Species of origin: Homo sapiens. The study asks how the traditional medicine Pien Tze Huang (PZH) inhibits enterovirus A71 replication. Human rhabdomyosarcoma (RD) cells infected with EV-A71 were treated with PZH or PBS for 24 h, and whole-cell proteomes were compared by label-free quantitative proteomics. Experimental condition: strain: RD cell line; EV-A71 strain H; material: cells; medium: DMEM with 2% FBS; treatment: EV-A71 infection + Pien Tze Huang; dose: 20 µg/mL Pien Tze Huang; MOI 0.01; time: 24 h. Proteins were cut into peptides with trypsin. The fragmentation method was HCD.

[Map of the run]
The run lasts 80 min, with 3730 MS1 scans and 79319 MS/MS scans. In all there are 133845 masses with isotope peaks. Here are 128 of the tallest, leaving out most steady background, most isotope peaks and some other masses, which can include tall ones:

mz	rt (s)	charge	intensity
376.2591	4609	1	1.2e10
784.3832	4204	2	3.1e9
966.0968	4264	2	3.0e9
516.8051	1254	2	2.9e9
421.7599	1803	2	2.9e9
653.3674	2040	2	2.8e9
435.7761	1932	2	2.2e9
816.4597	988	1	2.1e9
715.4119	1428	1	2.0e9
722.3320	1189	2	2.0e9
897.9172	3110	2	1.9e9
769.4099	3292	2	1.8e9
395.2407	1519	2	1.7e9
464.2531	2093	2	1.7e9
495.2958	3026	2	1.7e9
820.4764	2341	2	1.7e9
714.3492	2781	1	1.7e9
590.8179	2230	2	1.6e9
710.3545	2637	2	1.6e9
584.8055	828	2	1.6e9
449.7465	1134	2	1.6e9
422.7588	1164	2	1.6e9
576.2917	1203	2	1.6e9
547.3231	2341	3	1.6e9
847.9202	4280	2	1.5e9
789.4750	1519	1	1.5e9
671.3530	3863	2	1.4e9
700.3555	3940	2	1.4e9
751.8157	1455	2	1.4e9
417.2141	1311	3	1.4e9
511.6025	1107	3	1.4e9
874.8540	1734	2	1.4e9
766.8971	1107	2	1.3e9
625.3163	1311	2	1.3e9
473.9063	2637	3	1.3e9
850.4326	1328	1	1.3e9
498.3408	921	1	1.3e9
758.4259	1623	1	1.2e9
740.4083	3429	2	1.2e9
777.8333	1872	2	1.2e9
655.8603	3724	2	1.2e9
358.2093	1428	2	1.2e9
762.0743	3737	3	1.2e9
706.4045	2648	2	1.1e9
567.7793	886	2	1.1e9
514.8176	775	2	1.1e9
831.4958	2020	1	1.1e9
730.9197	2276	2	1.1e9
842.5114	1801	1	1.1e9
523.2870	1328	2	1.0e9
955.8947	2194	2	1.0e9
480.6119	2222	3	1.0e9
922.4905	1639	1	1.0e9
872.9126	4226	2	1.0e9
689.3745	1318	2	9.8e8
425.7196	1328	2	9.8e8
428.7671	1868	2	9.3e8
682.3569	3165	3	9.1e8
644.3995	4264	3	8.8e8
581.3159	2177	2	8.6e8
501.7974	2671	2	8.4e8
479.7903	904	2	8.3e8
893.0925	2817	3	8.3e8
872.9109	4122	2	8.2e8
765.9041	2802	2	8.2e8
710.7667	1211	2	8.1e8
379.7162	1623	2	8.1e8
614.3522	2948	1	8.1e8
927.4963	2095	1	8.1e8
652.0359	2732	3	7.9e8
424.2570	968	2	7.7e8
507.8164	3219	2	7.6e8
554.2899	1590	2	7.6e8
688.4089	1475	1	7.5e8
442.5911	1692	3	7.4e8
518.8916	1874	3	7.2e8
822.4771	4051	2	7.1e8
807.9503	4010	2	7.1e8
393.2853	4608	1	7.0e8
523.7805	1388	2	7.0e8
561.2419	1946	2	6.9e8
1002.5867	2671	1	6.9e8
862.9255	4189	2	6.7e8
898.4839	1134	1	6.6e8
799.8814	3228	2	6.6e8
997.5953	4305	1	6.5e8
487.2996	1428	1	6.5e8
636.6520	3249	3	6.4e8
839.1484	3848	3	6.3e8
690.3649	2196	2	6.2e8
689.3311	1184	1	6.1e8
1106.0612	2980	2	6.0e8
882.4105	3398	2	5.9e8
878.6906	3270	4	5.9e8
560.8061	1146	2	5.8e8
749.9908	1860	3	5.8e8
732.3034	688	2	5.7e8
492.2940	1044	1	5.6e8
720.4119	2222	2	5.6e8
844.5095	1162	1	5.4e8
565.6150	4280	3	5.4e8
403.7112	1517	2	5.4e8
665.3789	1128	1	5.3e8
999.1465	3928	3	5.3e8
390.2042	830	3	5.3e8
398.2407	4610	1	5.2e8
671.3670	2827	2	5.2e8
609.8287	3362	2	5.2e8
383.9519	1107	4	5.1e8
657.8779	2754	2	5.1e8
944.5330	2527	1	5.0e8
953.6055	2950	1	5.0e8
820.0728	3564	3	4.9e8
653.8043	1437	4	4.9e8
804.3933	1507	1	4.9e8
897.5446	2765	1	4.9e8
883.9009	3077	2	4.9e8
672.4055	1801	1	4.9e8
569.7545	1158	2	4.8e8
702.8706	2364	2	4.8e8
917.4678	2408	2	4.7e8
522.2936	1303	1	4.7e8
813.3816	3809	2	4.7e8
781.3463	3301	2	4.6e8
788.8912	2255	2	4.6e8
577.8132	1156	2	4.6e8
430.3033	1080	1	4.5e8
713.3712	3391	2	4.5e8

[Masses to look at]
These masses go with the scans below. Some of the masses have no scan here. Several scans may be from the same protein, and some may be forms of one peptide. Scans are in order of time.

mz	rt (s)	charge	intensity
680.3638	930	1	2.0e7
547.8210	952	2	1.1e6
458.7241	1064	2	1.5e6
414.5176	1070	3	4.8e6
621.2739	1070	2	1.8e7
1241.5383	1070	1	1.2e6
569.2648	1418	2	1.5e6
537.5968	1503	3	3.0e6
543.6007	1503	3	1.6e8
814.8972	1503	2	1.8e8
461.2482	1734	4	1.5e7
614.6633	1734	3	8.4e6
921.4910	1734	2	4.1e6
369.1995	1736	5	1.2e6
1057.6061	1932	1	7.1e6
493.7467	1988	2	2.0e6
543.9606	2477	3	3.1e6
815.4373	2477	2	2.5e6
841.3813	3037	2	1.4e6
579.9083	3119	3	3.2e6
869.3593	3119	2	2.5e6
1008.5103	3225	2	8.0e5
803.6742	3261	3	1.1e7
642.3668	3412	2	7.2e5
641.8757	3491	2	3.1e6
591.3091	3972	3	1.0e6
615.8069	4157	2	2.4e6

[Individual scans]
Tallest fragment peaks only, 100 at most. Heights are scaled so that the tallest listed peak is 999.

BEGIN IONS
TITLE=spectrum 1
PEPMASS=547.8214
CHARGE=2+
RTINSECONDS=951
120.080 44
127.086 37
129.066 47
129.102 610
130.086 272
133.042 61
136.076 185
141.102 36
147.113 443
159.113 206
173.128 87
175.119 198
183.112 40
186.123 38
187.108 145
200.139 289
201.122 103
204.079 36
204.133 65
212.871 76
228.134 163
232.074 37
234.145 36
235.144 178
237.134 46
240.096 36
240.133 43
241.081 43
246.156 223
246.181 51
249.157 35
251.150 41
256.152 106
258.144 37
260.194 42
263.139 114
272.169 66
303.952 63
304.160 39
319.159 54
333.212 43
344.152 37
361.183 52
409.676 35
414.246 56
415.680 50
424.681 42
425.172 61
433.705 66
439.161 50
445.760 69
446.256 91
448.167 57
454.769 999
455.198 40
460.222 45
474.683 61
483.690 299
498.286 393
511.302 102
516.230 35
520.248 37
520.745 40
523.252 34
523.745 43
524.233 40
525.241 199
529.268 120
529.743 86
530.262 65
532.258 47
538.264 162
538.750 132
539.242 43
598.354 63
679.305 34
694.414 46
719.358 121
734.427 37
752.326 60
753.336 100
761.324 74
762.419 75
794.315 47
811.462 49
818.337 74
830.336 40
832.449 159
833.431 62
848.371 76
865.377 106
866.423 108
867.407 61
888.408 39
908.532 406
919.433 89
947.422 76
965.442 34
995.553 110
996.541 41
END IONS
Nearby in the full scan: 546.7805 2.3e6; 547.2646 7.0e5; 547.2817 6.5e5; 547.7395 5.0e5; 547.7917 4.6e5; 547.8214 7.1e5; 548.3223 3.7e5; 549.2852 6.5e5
Suggested sequence: VSPGRPPGSIK (prob. 99%)
Protein: UPF0461 protein C5orf24 (C5orf24, Q7Z6I8)
Labelled peaks: y1 +K = 147.113, y2 +I = 260.194, y6 = 598.354, y9 +PGR = 908.532, y9++ = 454.769, y10 +S = 995.553, y10++ = 498.286, b2 +VS = 187.108, y1-H2O = 129.102, y1-NH3 = 130.086, y9-H2O++ = 445.760, y9-NH3++ = 446.256, a2 = 159.113, int GSI-H2O = 240.133, int GSI = 258.144

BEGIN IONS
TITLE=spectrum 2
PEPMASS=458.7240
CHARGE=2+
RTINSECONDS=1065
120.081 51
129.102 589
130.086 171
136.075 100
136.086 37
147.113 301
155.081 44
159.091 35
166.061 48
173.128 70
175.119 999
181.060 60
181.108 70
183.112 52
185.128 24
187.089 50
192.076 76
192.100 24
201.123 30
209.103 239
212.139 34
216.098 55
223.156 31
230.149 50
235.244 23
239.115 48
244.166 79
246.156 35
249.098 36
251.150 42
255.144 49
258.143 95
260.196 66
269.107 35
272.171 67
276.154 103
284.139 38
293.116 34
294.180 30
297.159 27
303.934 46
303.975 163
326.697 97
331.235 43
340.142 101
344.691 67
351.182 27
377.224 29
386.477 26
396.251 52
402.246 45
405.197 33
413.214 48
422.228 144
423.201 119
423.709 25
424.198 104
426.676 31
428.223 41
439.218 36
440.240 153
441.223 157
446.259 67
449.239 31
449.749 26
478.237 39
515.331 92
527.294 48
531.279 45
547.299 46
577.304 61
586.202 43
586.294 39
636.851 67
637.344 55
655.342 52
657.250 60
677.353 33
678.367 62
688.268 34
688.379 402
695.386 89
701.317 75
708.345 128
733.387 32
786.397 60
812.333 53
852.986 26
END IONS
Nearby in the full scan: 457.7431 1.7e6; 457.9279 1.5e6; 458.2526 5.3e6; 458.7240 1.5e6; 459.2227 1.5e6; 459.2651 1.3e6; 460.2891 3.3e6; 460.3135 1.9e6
Suggested sequence: AHMMN[Deamidated]AIK (prob. 99%)
Protein: Probable rRNA-processing protein EBP2 (EBNA1BP2, Q99848)
Labelled peaks: y1 +K = 147.113, y2 +I = 260.196, y3 +A = 331.235, y4 +N[Deamidated] = 446.259, y5 +M = 577.304, y6 +M = 708.345, y7++ +H = 423.201, b2 +AH = 209.103, b3 +M = 340.142, b5 +MN[Deamidated] = 586.202, b6 +A = 657.250, y1-H2O = 129.102, y1-NH3 = 130.086, a2 = 181.108

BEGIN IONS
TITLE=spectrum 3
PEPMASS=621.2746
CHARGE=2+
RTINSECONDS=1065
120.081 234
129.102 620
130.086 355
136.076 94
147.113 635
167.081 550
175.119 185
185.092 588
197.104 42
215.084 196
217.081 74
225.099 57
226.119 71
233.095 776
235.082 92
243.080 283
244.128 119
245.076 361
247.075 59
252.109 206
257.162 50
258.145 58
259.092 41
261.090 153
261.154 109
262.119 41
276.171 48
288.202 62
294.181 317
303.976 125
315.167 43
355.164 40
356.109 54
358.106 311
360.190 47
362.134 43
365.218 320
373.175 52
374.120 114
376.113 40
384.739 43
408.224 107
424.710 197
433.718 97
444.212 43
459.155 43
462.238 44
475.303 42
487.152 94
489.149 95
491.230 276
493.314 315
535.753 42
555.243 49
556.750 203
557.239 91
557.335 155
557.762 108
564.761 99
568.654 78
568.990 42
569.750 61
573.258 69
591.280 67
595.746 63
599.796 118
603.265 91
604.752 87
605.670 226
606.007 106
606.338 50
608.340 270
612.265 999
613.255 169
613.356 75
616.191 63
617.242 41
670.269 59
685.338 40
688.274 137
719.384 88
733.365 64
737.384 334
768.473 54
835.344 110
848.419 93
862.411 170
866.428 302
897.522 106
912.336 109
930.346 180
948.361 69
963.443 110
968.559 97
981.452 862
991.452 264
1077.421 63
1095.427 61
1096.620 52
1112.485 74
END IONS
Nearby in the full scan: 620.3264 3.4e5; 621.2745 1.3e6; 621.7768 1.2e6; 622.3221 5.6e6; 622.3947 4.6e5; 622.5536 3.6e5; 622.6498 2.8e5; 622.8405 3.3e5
Suggested sequence: EMDEEDKAFK (prob. 99%)
Protein: Translation machinery-associated protein 7 (TMA7, Q9Y2S6)
Labelled peaks: y1 +K = 147.113, y2 +F = 294.181, y3 +A = 365.218, y4 +K = 493.314, y5 +D = 608.340, y6 +E = 737.384, y7 +E = 866.428, y7++ = 433.718, y8 +D = 981.452, y8++ = 491.230, y9 +M = 1112.485, y9++ = 556.750, b2 +EM = 261.090, b3 +D = 376.113, b8 = 948.361, b9 +F = 1095.427, y1-H2O = 129.102, y1-NH3 = 130.086, y2-H2O = 276.171, y4-H2O = 475.303, y6-H2O++ = 360.190, y7-H2O = 848.419, y7-H2O++ = 424.710, y8-H2O = 963.443, b2-H2O = 243.080, b3-H2O = 358.106, b4-H2O = 487.152, b5-H2O = 616.191, b8-H2O = 930.346, b9-H2O = 1077.421, a2 = 233.095, p-H2O++ = 612.265, int DE-CO = 217.081, int DK = 244.128, int DE = 245.076, int MD = 247.075, int EE = 259.092, int DKA = 315.167, int DEE-H2O = 356.109, int DEE = 374.120, int EDKA = 444.212, int DKAF = 462.238, int DEED = 489.149, immonium F = 120.081

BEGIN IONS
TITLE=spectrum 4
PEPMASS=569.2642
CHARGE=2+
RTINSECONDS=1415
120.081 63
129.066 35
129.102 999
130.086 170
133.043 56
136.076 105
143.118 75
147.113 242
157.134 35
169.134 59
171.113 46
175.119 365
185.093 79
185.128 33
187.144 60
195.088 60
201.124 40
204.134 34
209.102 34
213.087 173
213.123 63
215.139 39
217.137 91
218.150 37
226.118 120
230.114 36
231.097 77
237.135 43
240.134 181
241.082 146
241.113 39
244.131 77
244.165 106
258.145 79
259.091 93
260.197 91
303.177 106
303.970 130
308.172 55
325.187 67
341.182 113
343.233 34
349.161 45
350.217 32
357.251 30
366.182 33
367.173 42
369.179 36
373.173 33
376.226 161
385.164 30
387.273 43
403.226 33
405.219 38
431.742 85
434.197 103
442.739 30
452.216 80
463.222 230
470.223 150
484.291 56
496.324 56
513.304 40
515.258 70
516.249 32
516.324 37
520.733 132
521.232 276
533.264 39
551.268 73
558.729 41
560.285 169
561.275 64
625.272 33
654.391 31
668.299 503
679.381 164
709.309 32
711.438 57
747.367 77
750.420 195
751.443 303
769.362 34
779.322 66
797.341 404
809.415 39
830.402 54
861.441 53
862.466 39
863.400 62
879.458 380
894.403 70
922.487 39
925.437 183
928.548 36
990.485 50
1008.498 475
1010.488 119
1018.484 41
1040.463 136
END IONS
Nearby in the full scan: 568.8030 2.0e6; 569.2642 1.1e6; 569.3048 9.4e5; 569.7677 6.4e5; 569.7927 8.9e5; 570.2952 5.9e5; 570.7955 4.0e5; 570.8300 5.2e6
Suggested sequence: PDKEFSGSDR (prob. 99%)
Protein: SNW domain-containing protein 1 (SNW1, Q13573)
Labelled peaks: y1 +R = 175.119, y4 +GSD = 434.197, y5 +S = 521.232, y6 +F = 668.299, y7 +E = 797.341, y8 +K = 925.437, y8++ = 463.222, y9 +D = 1040.463, y9++ = 520.733, b2 +PD = 213.087, b3 +K = 341.182, b4 +E = 470.223, b4-H2O = 452.216, a2 = 185.093, int DKE = 373.173, immonium F = 120.081

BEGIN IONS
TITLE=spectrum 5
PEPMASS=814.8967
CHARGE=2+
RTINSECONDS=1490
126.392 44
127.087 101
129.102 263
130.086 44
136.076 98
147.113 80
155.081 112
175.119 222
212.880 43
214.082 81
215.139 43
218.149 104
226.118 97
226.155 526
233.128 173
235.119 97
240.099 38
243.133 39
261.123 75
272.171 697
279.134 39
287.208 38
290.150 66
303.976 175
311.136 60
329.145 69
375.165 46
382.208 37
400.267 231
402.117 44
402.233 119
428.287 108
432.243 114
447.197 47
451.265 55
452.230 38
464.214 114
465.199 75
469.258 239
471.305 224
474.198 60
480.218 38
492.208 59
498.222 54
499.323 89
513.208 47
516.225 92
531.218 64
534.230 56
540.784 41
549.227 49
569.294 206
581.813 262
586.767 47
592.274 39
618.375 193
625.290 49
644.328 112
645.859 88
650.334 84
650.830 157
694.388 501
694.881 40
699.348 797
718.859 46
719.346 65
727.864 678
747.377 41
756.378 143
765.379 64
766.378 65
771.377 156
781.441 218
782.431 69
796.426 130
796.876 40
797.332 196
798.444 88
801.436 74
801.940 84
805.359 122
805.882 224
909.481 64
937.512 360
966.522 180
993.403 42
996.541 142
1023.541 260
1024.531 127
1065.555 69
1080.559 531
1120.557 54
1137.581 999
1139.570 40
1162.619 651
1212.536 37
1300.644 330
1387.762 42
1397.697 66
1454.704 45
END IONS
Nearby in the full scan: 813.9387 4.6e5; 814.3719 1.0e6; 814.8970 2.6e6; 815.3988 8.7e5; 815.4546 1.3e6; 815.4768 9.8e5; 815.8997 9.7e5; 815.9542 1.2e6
Suggested sequence: SSGPYGGGGQYFAKPR (prob. 99%)
Protein: Heterogeneous nuclear ribonucleoprotein A1 (HNRNPA1, P09651)
Labelled peaks: y1 +R = 175.119, y2 +P = 272.171, y3 +K = 400.267, y4 +A = 471.305, y5 +F = 618.375, y6 +Y = 781.441, y7 +Q = 909.481, y8 +G = 966.522, y9 +G = 1023.541, y10 +G = 1080.559, y10++ = 540.784, y11 +G = 1137.581, y11++ = 569.294, y12 +Y = 1300.644, y12++ = 650.830, y13 +P = 1397.697, y13++ = 699.348, y14 +G = 1454.704, y14++ = 727.864, y15++ +S = 771.377, b4 = 329.145, b5 +Y = 492.208, b6 +G = 549.227, y11-NH3 = 1120.557, y14-NH3++ = 719.346, b3-H2O = 214.082, b4-H2O = 311.136, b5-H2O = 474.198, b6-H2O = 531.218, b11-H2O = 993.403, a5 = 464.214, p-H2O++ = 805.882, int GP-CO = 127.087, int GP = 155.081, int KP = 226.155, int PY-CO = 233.128, int PY = 261.123, int GPYG = 375.165, immonium Y = 136.076

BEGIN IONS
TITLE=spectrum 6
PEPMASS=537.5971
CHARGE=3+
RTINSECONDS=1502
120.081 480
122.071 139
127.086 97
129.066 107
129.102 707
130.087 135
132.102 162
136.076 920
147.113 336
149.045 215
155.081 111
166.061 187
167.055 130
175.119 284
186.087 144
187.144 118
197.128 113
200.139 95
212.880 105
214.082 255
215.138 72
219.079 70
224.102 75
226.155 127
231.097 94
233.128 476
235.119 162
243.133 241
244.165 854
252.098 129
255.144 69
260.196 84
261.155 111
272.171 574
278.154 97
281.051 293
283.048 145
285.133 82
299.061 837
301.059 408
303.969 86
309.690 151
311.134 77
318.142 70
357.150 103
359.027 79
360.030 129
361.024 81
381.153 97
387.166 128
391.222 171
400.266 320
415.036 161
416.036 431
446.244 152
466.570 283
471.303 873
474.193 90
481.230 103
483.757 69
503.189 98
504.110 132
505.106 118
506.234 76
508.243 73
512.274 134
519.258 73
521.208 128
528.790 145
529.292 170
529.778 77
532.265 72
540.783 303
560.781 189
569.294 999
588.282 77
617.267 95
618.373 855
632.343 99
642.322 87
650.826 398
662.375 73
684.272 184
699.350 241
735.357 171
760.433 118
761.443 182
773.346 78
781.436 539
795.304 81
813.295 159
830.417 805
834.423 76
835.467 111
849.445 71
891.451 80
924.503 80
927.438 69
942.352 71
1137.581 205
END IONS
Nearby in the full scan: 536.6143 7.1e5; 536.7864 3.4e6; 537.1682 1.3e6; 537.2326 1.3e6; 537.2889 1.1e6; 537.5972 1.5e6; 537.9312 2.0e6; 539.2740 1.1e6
Suggested sequence: S[Dehydrated]SGPYGGGGQYFAKPR (prob. 45%); or SS[Dehydrated]GPYGGGGQYFAKPR (prob. 45%)
The fragments leave the site open.
Protein: Heterogeneous nuclear ribonucleoprotein A1 (HNRNPA1, P09651)
Labelled peaks, assuming the first: y1 +R = 175.119, y2 +P = 272.171, y3 +K = 400.266, y4 +A = 471.303, y5 +F = 618.373, y5++ = 309.690, y6 +Y = 781.436, y6++ = 391.222, y8++ +GQ = 483.757, y9++ +G = 512.274, y10++ +G = 540.783, y11 +G = 1137.581, y11++ = 569.294, y12++ +Y = 650.826, y13++ +P = 699.350, y13+++ = 466.570, b3 +S[Dehydrated]SG = 214.082, b4 +P = 311.134, b5 +Y = 474.193, y2-NH3 = 255.144, y10-NH3++ = 532.265, y11-NH3++ = 560.781, b9-H2O = 684.272, a2 = 129.066, a3 = 186.087, int GP-CO = 127.086, int GP = 155.081, int AK = 200.139, int KP = 226.155, int GPY = 318.142, immonium F = 120.081, immonium Y = 136.076

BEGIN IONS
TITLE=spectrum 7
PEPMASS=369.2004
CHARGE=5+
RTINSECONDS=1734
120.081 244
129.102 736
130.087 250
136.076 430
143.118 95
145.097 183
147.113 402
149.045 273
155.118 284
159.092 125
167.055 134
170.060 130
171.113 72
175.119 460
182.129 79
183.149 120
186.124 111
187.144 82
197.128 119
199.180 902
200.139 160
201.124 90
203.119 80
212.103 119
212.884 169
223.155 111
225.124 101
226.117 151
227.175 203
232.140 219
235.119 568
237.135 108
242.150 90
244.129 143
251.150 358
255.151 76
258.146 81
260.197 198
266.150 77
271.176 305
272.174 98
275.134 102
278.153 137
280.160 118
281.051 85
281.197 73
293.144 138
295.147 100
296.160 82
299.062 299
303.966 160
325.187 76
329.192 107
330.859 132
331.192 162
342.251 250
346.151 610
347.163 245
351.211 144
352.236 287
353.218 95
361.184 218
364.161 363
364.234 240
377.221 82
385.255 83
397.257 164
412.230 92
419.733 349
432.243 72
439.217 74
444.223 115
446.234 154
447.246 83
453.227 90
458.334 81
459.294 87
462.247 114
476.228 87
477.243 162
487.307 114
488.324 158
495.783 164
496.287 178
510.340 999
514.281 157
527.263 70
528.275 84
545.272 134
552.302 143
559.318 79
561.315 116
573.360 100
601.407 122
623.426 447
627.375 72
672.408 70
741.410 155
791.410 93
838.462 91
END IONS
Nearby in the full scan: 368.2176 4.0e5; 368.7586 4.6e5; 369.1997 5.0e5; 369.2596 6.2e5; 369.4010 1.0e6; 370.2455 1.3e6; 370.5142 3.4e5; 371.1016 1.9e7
Suggested sequence: HPELADKNVPNLHVMK (prob. 99%)
Protein: Small ribosomal subunit protein eS10 (RPS10, P46783) (or a close relative)
Labelled peaks: y1 +K = 147.113, y2 +M = 278.153, y3 +V = 377.221, y4 +H = 514.281, y6 +NL = 741.410, y7 +P = 838.462, y7++ = 419.733, y7+++ = 280.160, b2 +HP = 235.119, b3 +E = 364.161, b4 +L = 477.243, b7 +ADK = 791.410, b8++ +N = 453.227, y1-H2O = 129.102, y1-NH3 = 130.087, b3-H2O = 346.151, b8-H2O++ = 444.223, int PNL = 325.187, int PNLH = 462.247, int PNLHV = 561.315

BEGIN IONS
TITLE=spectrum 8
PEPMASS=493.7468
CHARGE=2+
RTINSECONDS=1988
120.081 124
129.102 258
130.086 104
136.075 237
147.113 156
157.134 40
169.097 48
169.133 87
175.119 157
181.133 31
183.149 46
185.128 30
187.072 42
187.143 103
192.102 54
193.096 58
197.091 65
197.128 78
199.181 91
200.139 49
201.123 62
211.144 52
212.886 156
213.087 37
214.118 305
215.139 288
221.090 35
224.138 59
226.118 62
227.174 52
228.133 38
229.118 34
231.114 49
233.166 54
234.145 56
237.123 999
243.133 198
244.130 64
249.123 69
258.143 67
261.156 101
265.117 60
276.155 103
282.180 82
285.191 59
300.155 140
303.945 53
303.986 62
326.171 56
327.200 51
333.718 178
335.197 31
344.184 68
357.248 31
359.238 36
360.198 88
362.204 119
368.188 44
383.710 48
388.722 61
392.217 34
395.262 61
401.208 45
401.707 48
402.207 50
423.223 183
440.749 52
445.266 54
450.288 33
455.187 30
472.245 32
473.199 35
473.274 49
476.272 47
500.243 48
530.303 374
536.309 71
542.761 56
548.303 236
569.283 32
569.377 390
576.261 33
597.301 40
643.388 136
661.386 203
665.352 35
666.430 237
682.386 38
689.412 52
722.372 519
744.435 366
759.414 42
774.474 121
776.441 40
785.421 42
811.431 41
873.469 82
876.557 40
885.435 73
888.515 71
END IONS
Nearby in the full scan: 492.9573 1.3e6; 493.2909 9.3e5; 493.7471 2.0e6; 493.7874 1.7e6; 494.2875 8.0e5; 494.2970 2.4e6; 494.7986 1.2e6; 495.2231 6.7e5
Suggested sequence: TYGEIFEK (prob. 99%)
Protein: NADH dehydrogenase [ubiquinone] 1 subunit C2 (NDUFC2, O95298)
Labelled peaks: y1 +K = 147.113, y2 +E = 276.155, y3 +F = 423.223, y4 +I = 536.309, y5 +E = 665.352, y6 +G = 722.372, y7 +Y = 885.435, b2 +TY = 265.117, y1-H2O = 129.102, y1-NH3 = 130.086, y2-H2O = 258.143, a2 = 237.123, int GEI = 300.155, immonium F = 120.081, immonium Y = 136.075
Looks chimeric with: VNIISVTNK [z=2] - b2 = 214.118, y2 = 261.156, b3 = 327.200, y3 = 362.204, y5 = 548.303, y6 = 661.386, y7 = 774.474, y8 = 888.515

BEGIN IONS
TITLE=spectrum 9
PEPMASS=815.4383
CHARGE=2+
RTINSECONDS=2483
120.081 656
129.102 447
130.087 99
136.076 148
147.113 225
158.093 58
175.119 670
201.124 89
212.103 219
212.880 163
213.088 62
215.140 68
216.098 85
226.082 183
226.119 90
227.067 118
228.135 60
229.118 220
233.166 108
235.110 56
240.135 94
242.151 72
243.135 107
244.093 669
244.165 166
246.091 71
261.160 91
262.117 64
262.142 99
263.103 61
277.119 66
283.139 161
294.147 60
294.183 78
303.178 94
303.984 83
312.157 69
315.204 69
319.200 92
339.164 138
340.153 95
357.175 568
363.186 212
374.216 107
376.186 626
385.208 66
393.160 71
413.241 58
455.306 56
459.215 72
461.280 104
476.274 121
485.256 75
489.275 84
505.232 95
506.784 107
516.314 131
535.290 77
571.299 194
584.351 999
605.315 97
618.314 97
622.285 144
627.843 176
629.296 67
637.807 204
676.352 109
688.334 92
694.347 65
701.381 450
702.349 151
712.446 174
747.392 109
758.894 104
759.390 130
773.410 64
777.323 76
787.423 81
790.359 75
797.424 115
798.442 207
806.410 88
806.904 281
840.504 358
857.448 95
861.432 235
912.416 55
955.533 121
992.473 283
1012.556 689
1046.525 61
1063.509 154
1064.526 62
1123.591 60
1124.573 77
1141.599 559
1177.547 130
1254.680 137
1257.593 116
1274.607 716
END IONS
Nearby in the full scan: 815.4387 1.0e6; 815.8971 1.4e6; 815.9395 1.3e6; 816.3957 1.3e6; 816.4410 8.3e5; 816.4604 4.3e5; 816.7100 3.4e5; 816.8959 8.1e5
Suggested sequence: LDFLEGDQKPLAQR (prob. 99%)
Protein: Probable rRNA-processing protein EBP2 (EBNA1BP2, Q99848)
Labelled peaks: y1 +R = 175.119, y2 +Q = 303.178, y3 +A = 374.216, y5 +PL = 584.351, y6 +K = 712.446, y7 +Q = 840.504, y8 +D = 955.533, y9 +G = 1012.556, y9++ = 506.784, y10 +E = 1141.599, y10++ = 571.299, y11 +L = 1254.680, y11++ = 627.843, y12++ +F = 701.381, y13++ +D = 758.894, b2 +LD = 229.118, b3 +F = 376.186, b4 +L = 489.275, b5 +E = 618.314, b7 +GD = 790.359, b9 +QK = 1046.525, y1-NH3 = 158.093, y10-H2O = 1123.591, y10-NH3 = 1124.573, a2 = 201.124, a4 = 461.280, int LE-CO = 215.140, int FL-CO = 233.166, int DF-CO = 235.110, int LE = 243.135, int FL = 261.160, int DF = 263.103, int DFLE = 505.232, immonium F = 120.081, y13++ M+1 = 759.390
Looks chimeric with: QDLPNAMNAAEITDK [z=2] - y1 = 147.113, b2 = 244.093, y2 = 262.142, b3 = 357.175, y3 = 363.186, y4 = 476.274, y5 = 605.315, y6 = 676.352, y7 = 747.392, y8 = 861.432, y9 = 992.473, y10 = 1063.509, y11 = 1177.547, y12 = 1274.607

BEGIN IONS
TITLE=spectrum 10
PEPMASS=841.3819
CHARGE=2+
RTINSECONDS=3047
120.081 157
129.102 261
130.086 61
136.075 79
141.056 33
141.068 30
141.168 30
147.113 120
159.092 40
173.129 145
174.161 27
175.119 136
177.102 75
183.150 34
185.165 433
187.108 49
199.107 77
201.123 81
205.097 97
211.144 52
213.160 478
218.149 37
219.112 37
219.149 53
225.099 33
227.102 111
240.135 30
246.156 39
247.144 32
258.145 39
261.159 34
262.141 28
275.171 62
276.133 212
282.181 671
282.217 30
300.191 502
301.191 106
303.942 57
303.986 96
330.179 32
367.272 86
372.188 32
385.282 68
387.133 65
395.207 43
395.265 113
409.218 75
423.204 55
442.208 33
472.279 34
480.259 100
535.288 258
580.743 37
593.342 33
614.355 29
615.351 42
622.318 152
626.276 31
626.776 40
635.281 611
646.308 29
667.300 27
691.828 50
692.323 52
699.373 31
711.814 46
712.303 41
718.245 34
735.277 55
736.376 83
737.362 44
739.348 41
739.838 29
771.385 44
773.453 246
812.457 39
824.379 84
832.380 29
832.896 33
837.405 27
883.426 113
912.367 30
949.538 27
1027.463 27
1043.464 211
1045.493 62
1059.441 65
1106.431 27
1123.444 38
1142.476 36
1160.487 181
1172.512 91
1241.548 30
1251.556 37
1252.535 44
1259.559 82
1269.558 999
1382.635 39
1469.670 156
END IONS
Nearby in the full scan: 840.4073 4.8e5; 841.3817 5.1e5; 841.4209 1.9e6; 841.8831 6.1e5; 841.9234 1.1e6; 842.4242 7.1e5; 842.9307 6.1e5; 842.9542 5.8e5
Suggested sequence: none found

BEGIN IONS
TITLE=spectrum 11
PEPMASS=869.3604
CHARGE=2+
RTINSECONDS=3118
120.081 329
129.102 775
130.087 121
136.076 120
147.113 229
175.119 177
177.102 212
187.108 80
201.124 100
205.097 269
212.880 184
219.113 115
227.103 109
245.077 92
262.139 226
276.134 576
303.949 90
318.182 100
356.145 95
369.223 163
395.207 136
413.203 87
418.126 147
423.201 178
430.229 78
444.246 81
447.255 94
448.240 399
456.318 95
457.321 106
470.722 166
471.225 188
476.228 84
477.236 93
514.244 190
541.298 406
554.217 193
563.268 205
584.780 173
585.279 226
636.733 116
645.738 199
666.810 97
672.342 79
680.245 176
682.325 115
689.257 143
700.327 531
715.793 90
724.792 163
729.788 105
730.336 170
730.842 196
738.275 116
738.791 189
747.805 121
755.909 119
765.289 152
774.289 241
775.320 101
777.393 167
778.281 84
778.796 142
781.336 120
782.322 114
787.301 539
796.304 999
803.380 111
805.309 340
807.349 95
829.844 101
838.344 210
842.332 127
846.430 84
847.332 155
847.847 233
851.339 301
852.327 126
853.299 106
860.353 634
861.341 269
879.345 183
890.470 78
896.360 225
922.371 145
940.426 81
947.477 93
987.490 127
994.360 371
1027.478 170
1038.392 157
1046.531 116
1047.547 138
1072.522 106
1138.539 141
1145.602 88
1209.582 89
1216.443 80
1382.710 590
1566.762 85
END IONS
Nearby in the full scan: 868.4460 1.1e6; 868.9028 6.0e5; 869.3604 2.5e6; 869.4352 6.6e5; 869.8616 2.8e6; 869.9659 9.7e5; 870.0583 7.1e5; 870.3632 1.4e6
Suggested sequence: GFAFVTFDDHDSVDK with a calcium ion in place of two protons (+37.947 Da) (unlocalised) (prob. 90%)
Protein: Heterogeneous nuclear ribonucleoprotein A1 (HNRNPA1, P09651) (or a close relative)
Labelled peaks: y1 +K = 147.113, y2 +D = 262.139, y4 +SV = 448.240, y5 +D = 563.268, y6 +H = 700.327, y7 +D[Cation:Ca] = 853.299, y10 +TFD = 1216.443, b2 +GF = 205.097, b3 +A = 276.134, b4 +F = 423.201, b9 = 1038.392, b11++ +HD = 645.738, b12++ +S = 689.257, b13++ +V = 738.791, b14++ +D = 796.304, y1-H2O = 129.102, y1-NH3 = 130.087, y4-H2O = 430.229, b11-H2O++ = 636.733, b12-H2O++ = 680.245, b13-H2O++ = 729.788, b14-H2O++ = 787.301, a2 = 177.102, a4 = 395.207, p-H2O++ = 860.353, int AFV = 318.182, immonium F = 120.081

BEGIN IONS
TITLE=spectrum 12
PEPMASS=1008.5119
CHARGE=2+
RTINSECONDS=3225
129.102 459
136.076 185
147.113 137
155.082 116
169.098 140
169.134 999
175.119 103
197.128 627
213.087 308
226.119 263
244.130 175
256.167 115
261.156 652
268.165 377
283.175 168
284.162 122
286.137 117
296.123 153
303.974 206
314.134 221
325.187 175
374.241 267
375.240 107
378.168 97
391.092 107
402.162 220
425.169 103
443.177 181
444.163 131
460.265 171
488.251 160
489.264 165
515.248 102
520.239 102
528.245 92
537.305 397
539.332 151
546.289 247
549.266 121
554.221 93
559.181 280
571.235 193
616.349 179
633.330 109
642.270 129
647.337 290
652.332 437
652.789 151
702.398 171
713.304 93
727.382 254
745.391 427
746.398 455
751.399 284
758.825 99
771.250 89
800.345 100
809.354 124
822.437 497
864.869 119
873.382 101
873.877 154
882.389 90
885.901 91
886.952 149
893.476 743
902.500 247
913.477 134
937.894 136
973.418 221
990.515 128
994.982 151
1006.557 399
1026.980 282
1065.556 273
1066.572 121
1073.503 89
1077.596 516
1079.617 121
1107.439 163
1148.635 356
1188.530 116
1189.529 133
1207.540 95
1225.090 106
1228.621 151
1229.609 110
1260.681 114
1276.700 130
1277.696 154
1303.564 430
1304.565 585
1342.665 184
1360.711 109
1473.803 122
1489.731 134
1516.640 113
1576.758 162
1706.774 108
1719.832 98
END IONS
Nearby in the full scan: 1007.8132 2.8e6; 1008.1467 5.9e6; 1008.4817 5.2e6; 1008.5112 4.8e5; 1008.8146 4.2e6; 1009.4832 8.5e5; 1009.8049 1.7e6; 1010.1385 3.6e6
Suggested sequence: ATAPVSFNYYGVVTGPSASK (prob. 99%)
Protein: BRO1 domain-containing protein BROX (BROX, Q5VW32)
Labelled peaks: y1 +K = 147.113, y5 = 489.264, y6 +G = 546.289, y7 +T = 647.337, y8 +V = 746.398, y10 +GV = 902.500, y11 +Y = 1065.556, y12 +Y = 1228.621, y13 +N = 1342.665, y14 +F = 1489.731, y15 +S = 1576.758, y17++ +PV = 886.952, b3 +ATA = 244.130, y1-H2O = 129.102, b2-H2O = 155.082, b3-H2O = 226.119, immonium Y = 136.076

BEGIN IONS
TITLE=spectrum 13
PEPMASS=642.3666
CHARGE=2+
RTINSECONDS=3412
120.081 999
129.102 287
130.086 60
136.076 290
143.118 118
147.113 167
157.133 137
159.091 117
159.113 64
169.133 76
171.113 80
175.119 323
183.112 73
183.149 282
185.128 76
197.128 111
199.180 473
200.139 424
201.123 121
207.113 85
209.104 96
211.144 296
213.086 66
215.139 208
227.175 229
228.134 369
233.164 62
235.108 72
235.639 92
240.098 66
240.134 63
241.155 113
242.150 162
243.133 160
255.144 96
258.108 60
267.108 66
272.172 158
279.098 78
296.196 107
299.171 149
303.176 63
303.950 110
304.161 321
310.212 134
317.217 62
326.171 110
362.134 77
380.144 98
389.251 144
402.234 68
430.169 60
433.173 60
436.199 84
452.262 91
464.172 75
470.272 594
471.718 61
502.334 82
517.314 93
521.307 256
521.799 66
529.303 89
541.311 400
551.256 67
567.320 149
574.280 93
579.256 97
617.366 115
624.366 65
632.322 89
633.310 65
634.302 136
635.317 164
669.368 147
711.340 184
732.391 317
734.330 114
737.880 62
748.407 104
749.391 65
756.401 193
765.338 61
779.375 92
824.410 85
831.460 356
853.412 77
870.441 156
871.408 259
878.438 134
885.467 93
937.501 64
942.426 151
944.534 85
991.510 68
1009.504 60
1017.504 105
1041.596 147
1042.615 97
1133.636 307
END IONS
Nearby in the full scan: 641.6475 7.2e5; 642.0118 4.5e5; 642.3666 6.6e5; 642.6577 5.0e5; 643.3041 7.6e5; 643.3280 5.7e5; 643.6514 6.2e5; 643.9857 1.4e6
Suggested sequence: LEPLVN[Deamidated]DLTLR (prob. 99%)
Protein: Inhibitor of nuclear factor kappa-B kinase-interacting protein (IKBIP, Q70UQ0)
Labelled peaks: y1 +R = 175.119, y3 +TL = 389.251, y4 +L = 502.334, y5 +D = 617.366, y6 +N[Deamidated] = 732.391, y7 +V = 831.460, y8 +L = 944.534, y9 +P = 1041.596, y9++ = 521.307, b2 +LE = 243.133, b8-NH3 = 878.438, a2 = 215.139

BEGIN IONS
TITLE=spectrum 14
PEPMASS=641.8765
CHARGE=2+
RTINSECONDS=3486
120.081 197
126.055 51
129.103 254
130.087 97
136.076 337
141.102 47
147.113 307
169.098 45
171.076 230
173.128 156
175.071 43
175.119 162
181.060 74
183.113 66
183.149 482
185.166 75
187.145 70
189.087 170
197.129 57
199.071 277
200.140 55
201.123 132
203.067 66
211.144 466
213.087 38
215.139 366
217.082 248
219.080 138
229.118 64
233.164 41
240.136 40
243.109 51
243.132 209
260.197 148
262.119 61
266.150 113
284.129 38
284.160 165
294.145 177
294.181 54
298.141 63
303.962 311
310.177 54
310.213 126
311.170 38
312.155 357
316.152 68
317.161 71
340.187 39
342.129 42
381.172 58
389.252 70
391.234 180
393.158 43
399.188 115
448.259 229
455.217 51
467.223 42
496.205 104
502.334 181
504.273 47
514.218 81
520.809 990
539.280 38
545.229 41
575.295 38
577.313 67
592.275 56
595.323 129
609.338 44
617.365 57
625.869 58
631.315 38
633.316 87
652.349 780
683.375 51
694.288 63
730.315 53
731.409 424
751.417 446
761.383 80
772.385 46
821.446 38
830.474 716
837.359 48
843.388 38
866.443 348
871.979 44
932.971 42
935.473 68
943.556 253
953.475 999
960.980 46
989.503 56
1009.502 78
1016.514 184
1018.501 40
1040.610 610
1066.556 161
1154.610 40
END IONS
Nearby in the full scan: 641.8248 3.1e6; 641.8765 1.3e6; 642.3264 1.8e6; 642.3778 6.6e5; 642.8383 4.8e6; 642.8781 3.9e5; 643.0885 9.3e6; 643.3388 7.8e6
Against scan 13, the neutral mass is about 0.98 Da lighter. Recurring here: that scan's b2, y1, y3, y4 and y5. Moved by the same mass, divided by the ion's charge: that scan's y6 to 731.409, y7 to 830.474, y8 to 943.556, y9 to 1040.610, y9++ to 520.809.
Suggested sequence: LEPLVNDLTLR (prob. 99%)
Protein: Inhibitor of nuclear factor kappa-B kinase-interacting protein (IKBIP, Q70UQ0)
Labelled peaks: y1 +R = 175.119, y3 +TL = 389.252, y4 +L = 502.334, y5 +D = 617.365, y6 +N = 731.409, y7 +V = 830.474, y8 +L = 943.556, y9 +P = 1040.610, y9++ = 520.809, b2 +LE = 243.132, b3 +P = 340.187, a2 = 215.139, int PLV = 310.213, int PLVND = 539.280
Looks chimeric with: ESISDVGFGMLK [z=2] - y1 = 147.113, b2 = 217.082, y2 = 260.197, y3 = 391.234, y4 = 448.259, y5 = 595.323, y6 = 652.349, y7 = 751.417, y8 = 866.443, y9 = 953.475, y10 = 1066.556

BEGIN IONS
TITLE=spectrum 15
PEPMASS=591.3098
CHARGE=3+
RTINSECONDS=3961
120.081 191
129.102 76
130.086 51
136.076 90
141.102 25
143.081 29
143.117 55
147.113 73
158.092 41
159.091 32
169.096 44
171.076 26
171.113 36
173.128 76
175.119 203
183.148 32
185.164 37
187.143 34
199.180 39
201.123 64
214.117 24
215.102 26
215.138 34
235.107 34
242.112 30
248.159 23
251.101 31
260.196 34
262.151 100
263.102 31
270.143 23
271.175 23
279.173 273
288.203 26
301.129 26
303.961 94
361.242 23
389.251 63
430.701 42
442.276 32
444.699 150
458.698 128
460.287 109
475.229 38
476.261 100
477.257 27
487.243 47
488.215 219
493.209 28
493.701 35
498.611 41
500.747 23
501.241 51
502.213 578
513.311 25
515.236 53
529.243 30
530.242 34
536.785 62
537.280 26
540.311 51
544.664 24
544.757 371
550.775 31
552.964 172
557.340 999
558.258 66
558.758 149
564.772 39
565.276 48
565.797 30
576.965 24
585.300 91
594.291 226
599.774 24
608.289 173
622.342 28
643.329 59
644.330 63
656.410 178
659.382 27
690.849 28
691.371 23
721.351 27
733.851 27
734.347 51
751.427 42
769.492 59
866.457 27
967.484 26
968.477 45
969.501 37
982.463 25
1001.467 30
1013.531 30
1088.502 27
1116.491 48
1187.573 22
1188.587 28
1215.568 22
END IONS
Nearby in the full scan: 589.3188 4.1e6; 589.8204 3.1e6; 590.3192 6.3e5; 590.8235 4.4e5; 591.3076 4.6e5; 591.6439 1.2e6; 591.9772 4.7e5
Suggested sequence: DYLHLPPEIVPATLR with a calcium ion in place of two protons (+37.947 Da) (unlocalised) (prob. 90%)
Protein: Small ribosomal subunit protein eS10 (RPS10, P46783)
Labelled peaks: y1 +R = 175.119, y2 +L = 288.203, y3 +T = 389.251, y4 +A = 460.287, y5 +P = 557.340, y5++ = 279.173, y6 +V = 656.410, y7 +I = 769.492, y10++ +PPE[Cation:Ca] = 565.797, y11++ +L = 622.342, y13+++ +LH = 498.611, y14+++ +Y = 552.964, b4 = 529.243, b8++ = 502.213, b9++ +I = 558.758, b10 +V = 1215.568, b10++ = 608.289, y1-NH3 = 158.092, y2-NH3 = 271.175, y4-H2O = 442.276, y5-NH3 = 540.311, b8-H2O++ = 493.209, b13-H2O++ = 733.851, a2 = 251.101, a10 = 1187.573, p-H2O+++ = 585.300, int PA-CO = 141.102, int PA = 169.096, int TL-CO = 187.143, int TL = 215.138, int PAT = 270.143, immonium Y = 136.076

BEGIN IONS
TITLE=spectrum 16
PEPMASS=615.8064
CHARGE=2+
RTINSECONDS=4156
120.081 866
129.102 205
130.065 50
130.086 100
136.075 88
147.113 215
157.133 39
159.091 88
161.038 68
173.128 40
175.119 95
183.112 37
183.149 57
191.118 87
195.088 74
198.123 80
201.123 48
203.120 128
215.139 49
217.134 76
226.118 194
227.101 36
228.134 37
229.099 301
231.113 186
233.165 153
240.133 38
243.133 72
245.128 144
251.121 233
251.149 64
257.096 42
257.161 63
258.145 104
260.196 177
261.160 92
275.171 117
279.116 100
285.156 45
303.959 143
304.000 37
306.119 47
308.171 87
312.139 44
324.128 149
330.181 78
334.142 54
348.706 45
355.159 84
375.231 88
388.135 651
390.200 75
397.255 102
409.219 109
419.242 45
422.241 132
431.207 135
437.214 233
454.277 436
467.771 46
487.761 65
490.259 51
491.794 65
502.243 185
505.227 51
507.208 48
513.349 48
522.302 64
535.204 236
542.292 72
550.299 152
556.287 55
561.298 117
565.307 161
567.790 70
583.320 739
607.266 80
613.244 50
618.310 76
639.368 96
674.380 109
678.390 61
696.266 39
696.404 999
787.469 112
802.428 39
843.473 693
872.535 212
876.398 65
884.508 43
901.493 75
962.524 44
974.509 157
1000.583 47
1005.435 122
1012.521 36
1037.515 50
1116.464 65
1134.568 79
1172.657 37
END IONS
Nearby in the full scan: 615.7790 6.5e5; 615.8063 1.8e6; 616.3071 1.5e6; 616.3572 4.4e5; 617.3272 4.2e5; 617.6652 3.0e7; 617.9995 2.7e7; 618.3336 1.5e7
Suggested sequence: C[Pyro-carbamidomethyl]IMFLEGHLK (prob. 75%)
Protein: U4/U6 small nuclear ribonucleoprotein Prp4 (PRPF4, O43172), if the peptide is right
Labelled peaks: y1 +K = 147.113, y2 +L = 260.196, y3 +H = 397.255, y4 +G = 454.277, y5 +E = 583.320, y6 +L = 696.404, y6++ = 348.706, y7 +F = 843.473, y7++ = 422.241, y8 +M = 974.509, y8++ = 487.761, b2 +C[Pyro-carbamidomethyl]I = 257.096, b3 +M = 388.135, b4 +F = 535.204, y1-H2O = 129.102, y1-NH3 = 130.086, y5-H2O = 565.307, y6-H2O = 678.390, a2 = 229.099, a4 = 507.208, int GH = 195.088, int LE-CO = 215.139, int FL-CO = 233.165, int LE = 243.133, int MF-CO = 251.121, int HL = 251.149, int FL = 261.160, int MF = 279.116, int EGH-H2O = 306.119, int GHL = 308.171, int EGH = 324.128, int FLE = 390.200, int LEGH = 437.214, immonium F = 120.081

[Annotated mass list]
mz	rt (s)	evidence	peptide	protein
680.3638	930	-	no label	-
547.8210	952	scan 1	VSPGRPPGSIK	C5orf24
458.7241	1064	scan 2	AHMMN[Deamidated]AIK	EBNA1BP2
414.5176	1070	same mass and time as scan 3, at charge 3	EMDEEDKAFK	TMA7
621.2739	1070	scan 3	EMDEEDKAFK	TMA7
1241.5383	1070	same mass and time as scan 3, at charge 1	EMDEEDKAFK	TMA7
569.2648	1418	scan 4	PDKEFSGSDR	SNW1
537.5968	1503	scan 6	S[Dehydrated]SGPYGGGGQYFAKPR (site uncertain)	HNRNPA1
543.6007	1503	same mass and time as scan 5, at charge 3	SSGPYGGGGQYFAKPR	HNRNPA1
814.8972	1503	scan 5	SSGPYGGGGQYFAKPR	HNRNPA1
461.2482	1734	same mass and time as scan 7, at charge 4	HPELADKNVPNLHVMK	RPS10 (or a close relative)
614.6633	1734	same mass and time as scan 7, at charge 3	HPELADKNVPNLHVMK	RPS10 (or a close relative)
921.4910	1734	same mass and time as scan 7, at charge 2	HPELADKNVPNLHVMK	RPS10 (or a close relative)
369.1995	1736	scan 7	HPELADKNVPNLHVMK	RPS10 (or a close relative)
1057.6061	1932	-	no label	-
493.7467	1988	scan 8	TYGEIFEK	NDUFC2
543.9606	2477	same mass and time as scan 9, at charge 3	LDFLEGDQKPLAQR	EBNA1BP2
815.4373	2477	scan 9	LDFLEGDQKPLAQR	EBNA1BP2
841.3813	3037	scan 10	no label	-
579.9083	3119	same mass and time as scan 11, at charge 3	GFAFVTFDDHDSVDK and a calcium ion in place of two protons (+37.947 Da), position not fixed by the fragments	HNRNPA1 (or a close relative)
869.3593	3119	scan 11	GFAFVTFDDHDSVDK, carrying a calcium ion in place of two protons (+37.947 Da) at an undetermined site	HNRNPA1 (or a close relative)
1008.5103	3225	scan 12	ATAPVSFNYYGVVTGPSASK	BROX
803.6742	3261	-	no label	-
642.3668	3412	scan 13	LEPLVN[Deamidated]DLTLR	IKBIP
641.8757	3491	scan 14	LEPLVNDLTLR	IKBIP
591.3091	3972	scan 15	DYLHLPPEIVPATLR, carrying a calcium ion in place of two protons (+37.947 Da) at an undetermined site	RPS10
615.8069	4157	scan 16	C[Pyro-carbamidomethyl]IMFLEGHLK (uncertain)	PRPF4, if the peptide is right

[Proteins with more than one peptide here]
- Scans 2 and 9: 2 peptides of Probable rRNA-processing protein EBP2 (EBNA1BP2, Q99848). These scans cover residues 193-200 and 210-223 of its 306 residues.
- Scans 5, 6 and 11: 2 peptides of Heterogeneous nuclear ribonucleoprotein A1 (HNRNPA1, P09651). These scans cover residues 147-161 and 337-352 of its 372 residues. 1 of the peptides could also come from a close relative.
- Scans 7 and 15: 2 peptides of Small ribosomal subunit protein eS10 (RPS10, P46783). These scans cover residues 32-47 and 81-95 of its 165 residues. 1 of the peptides could also come from a close relative.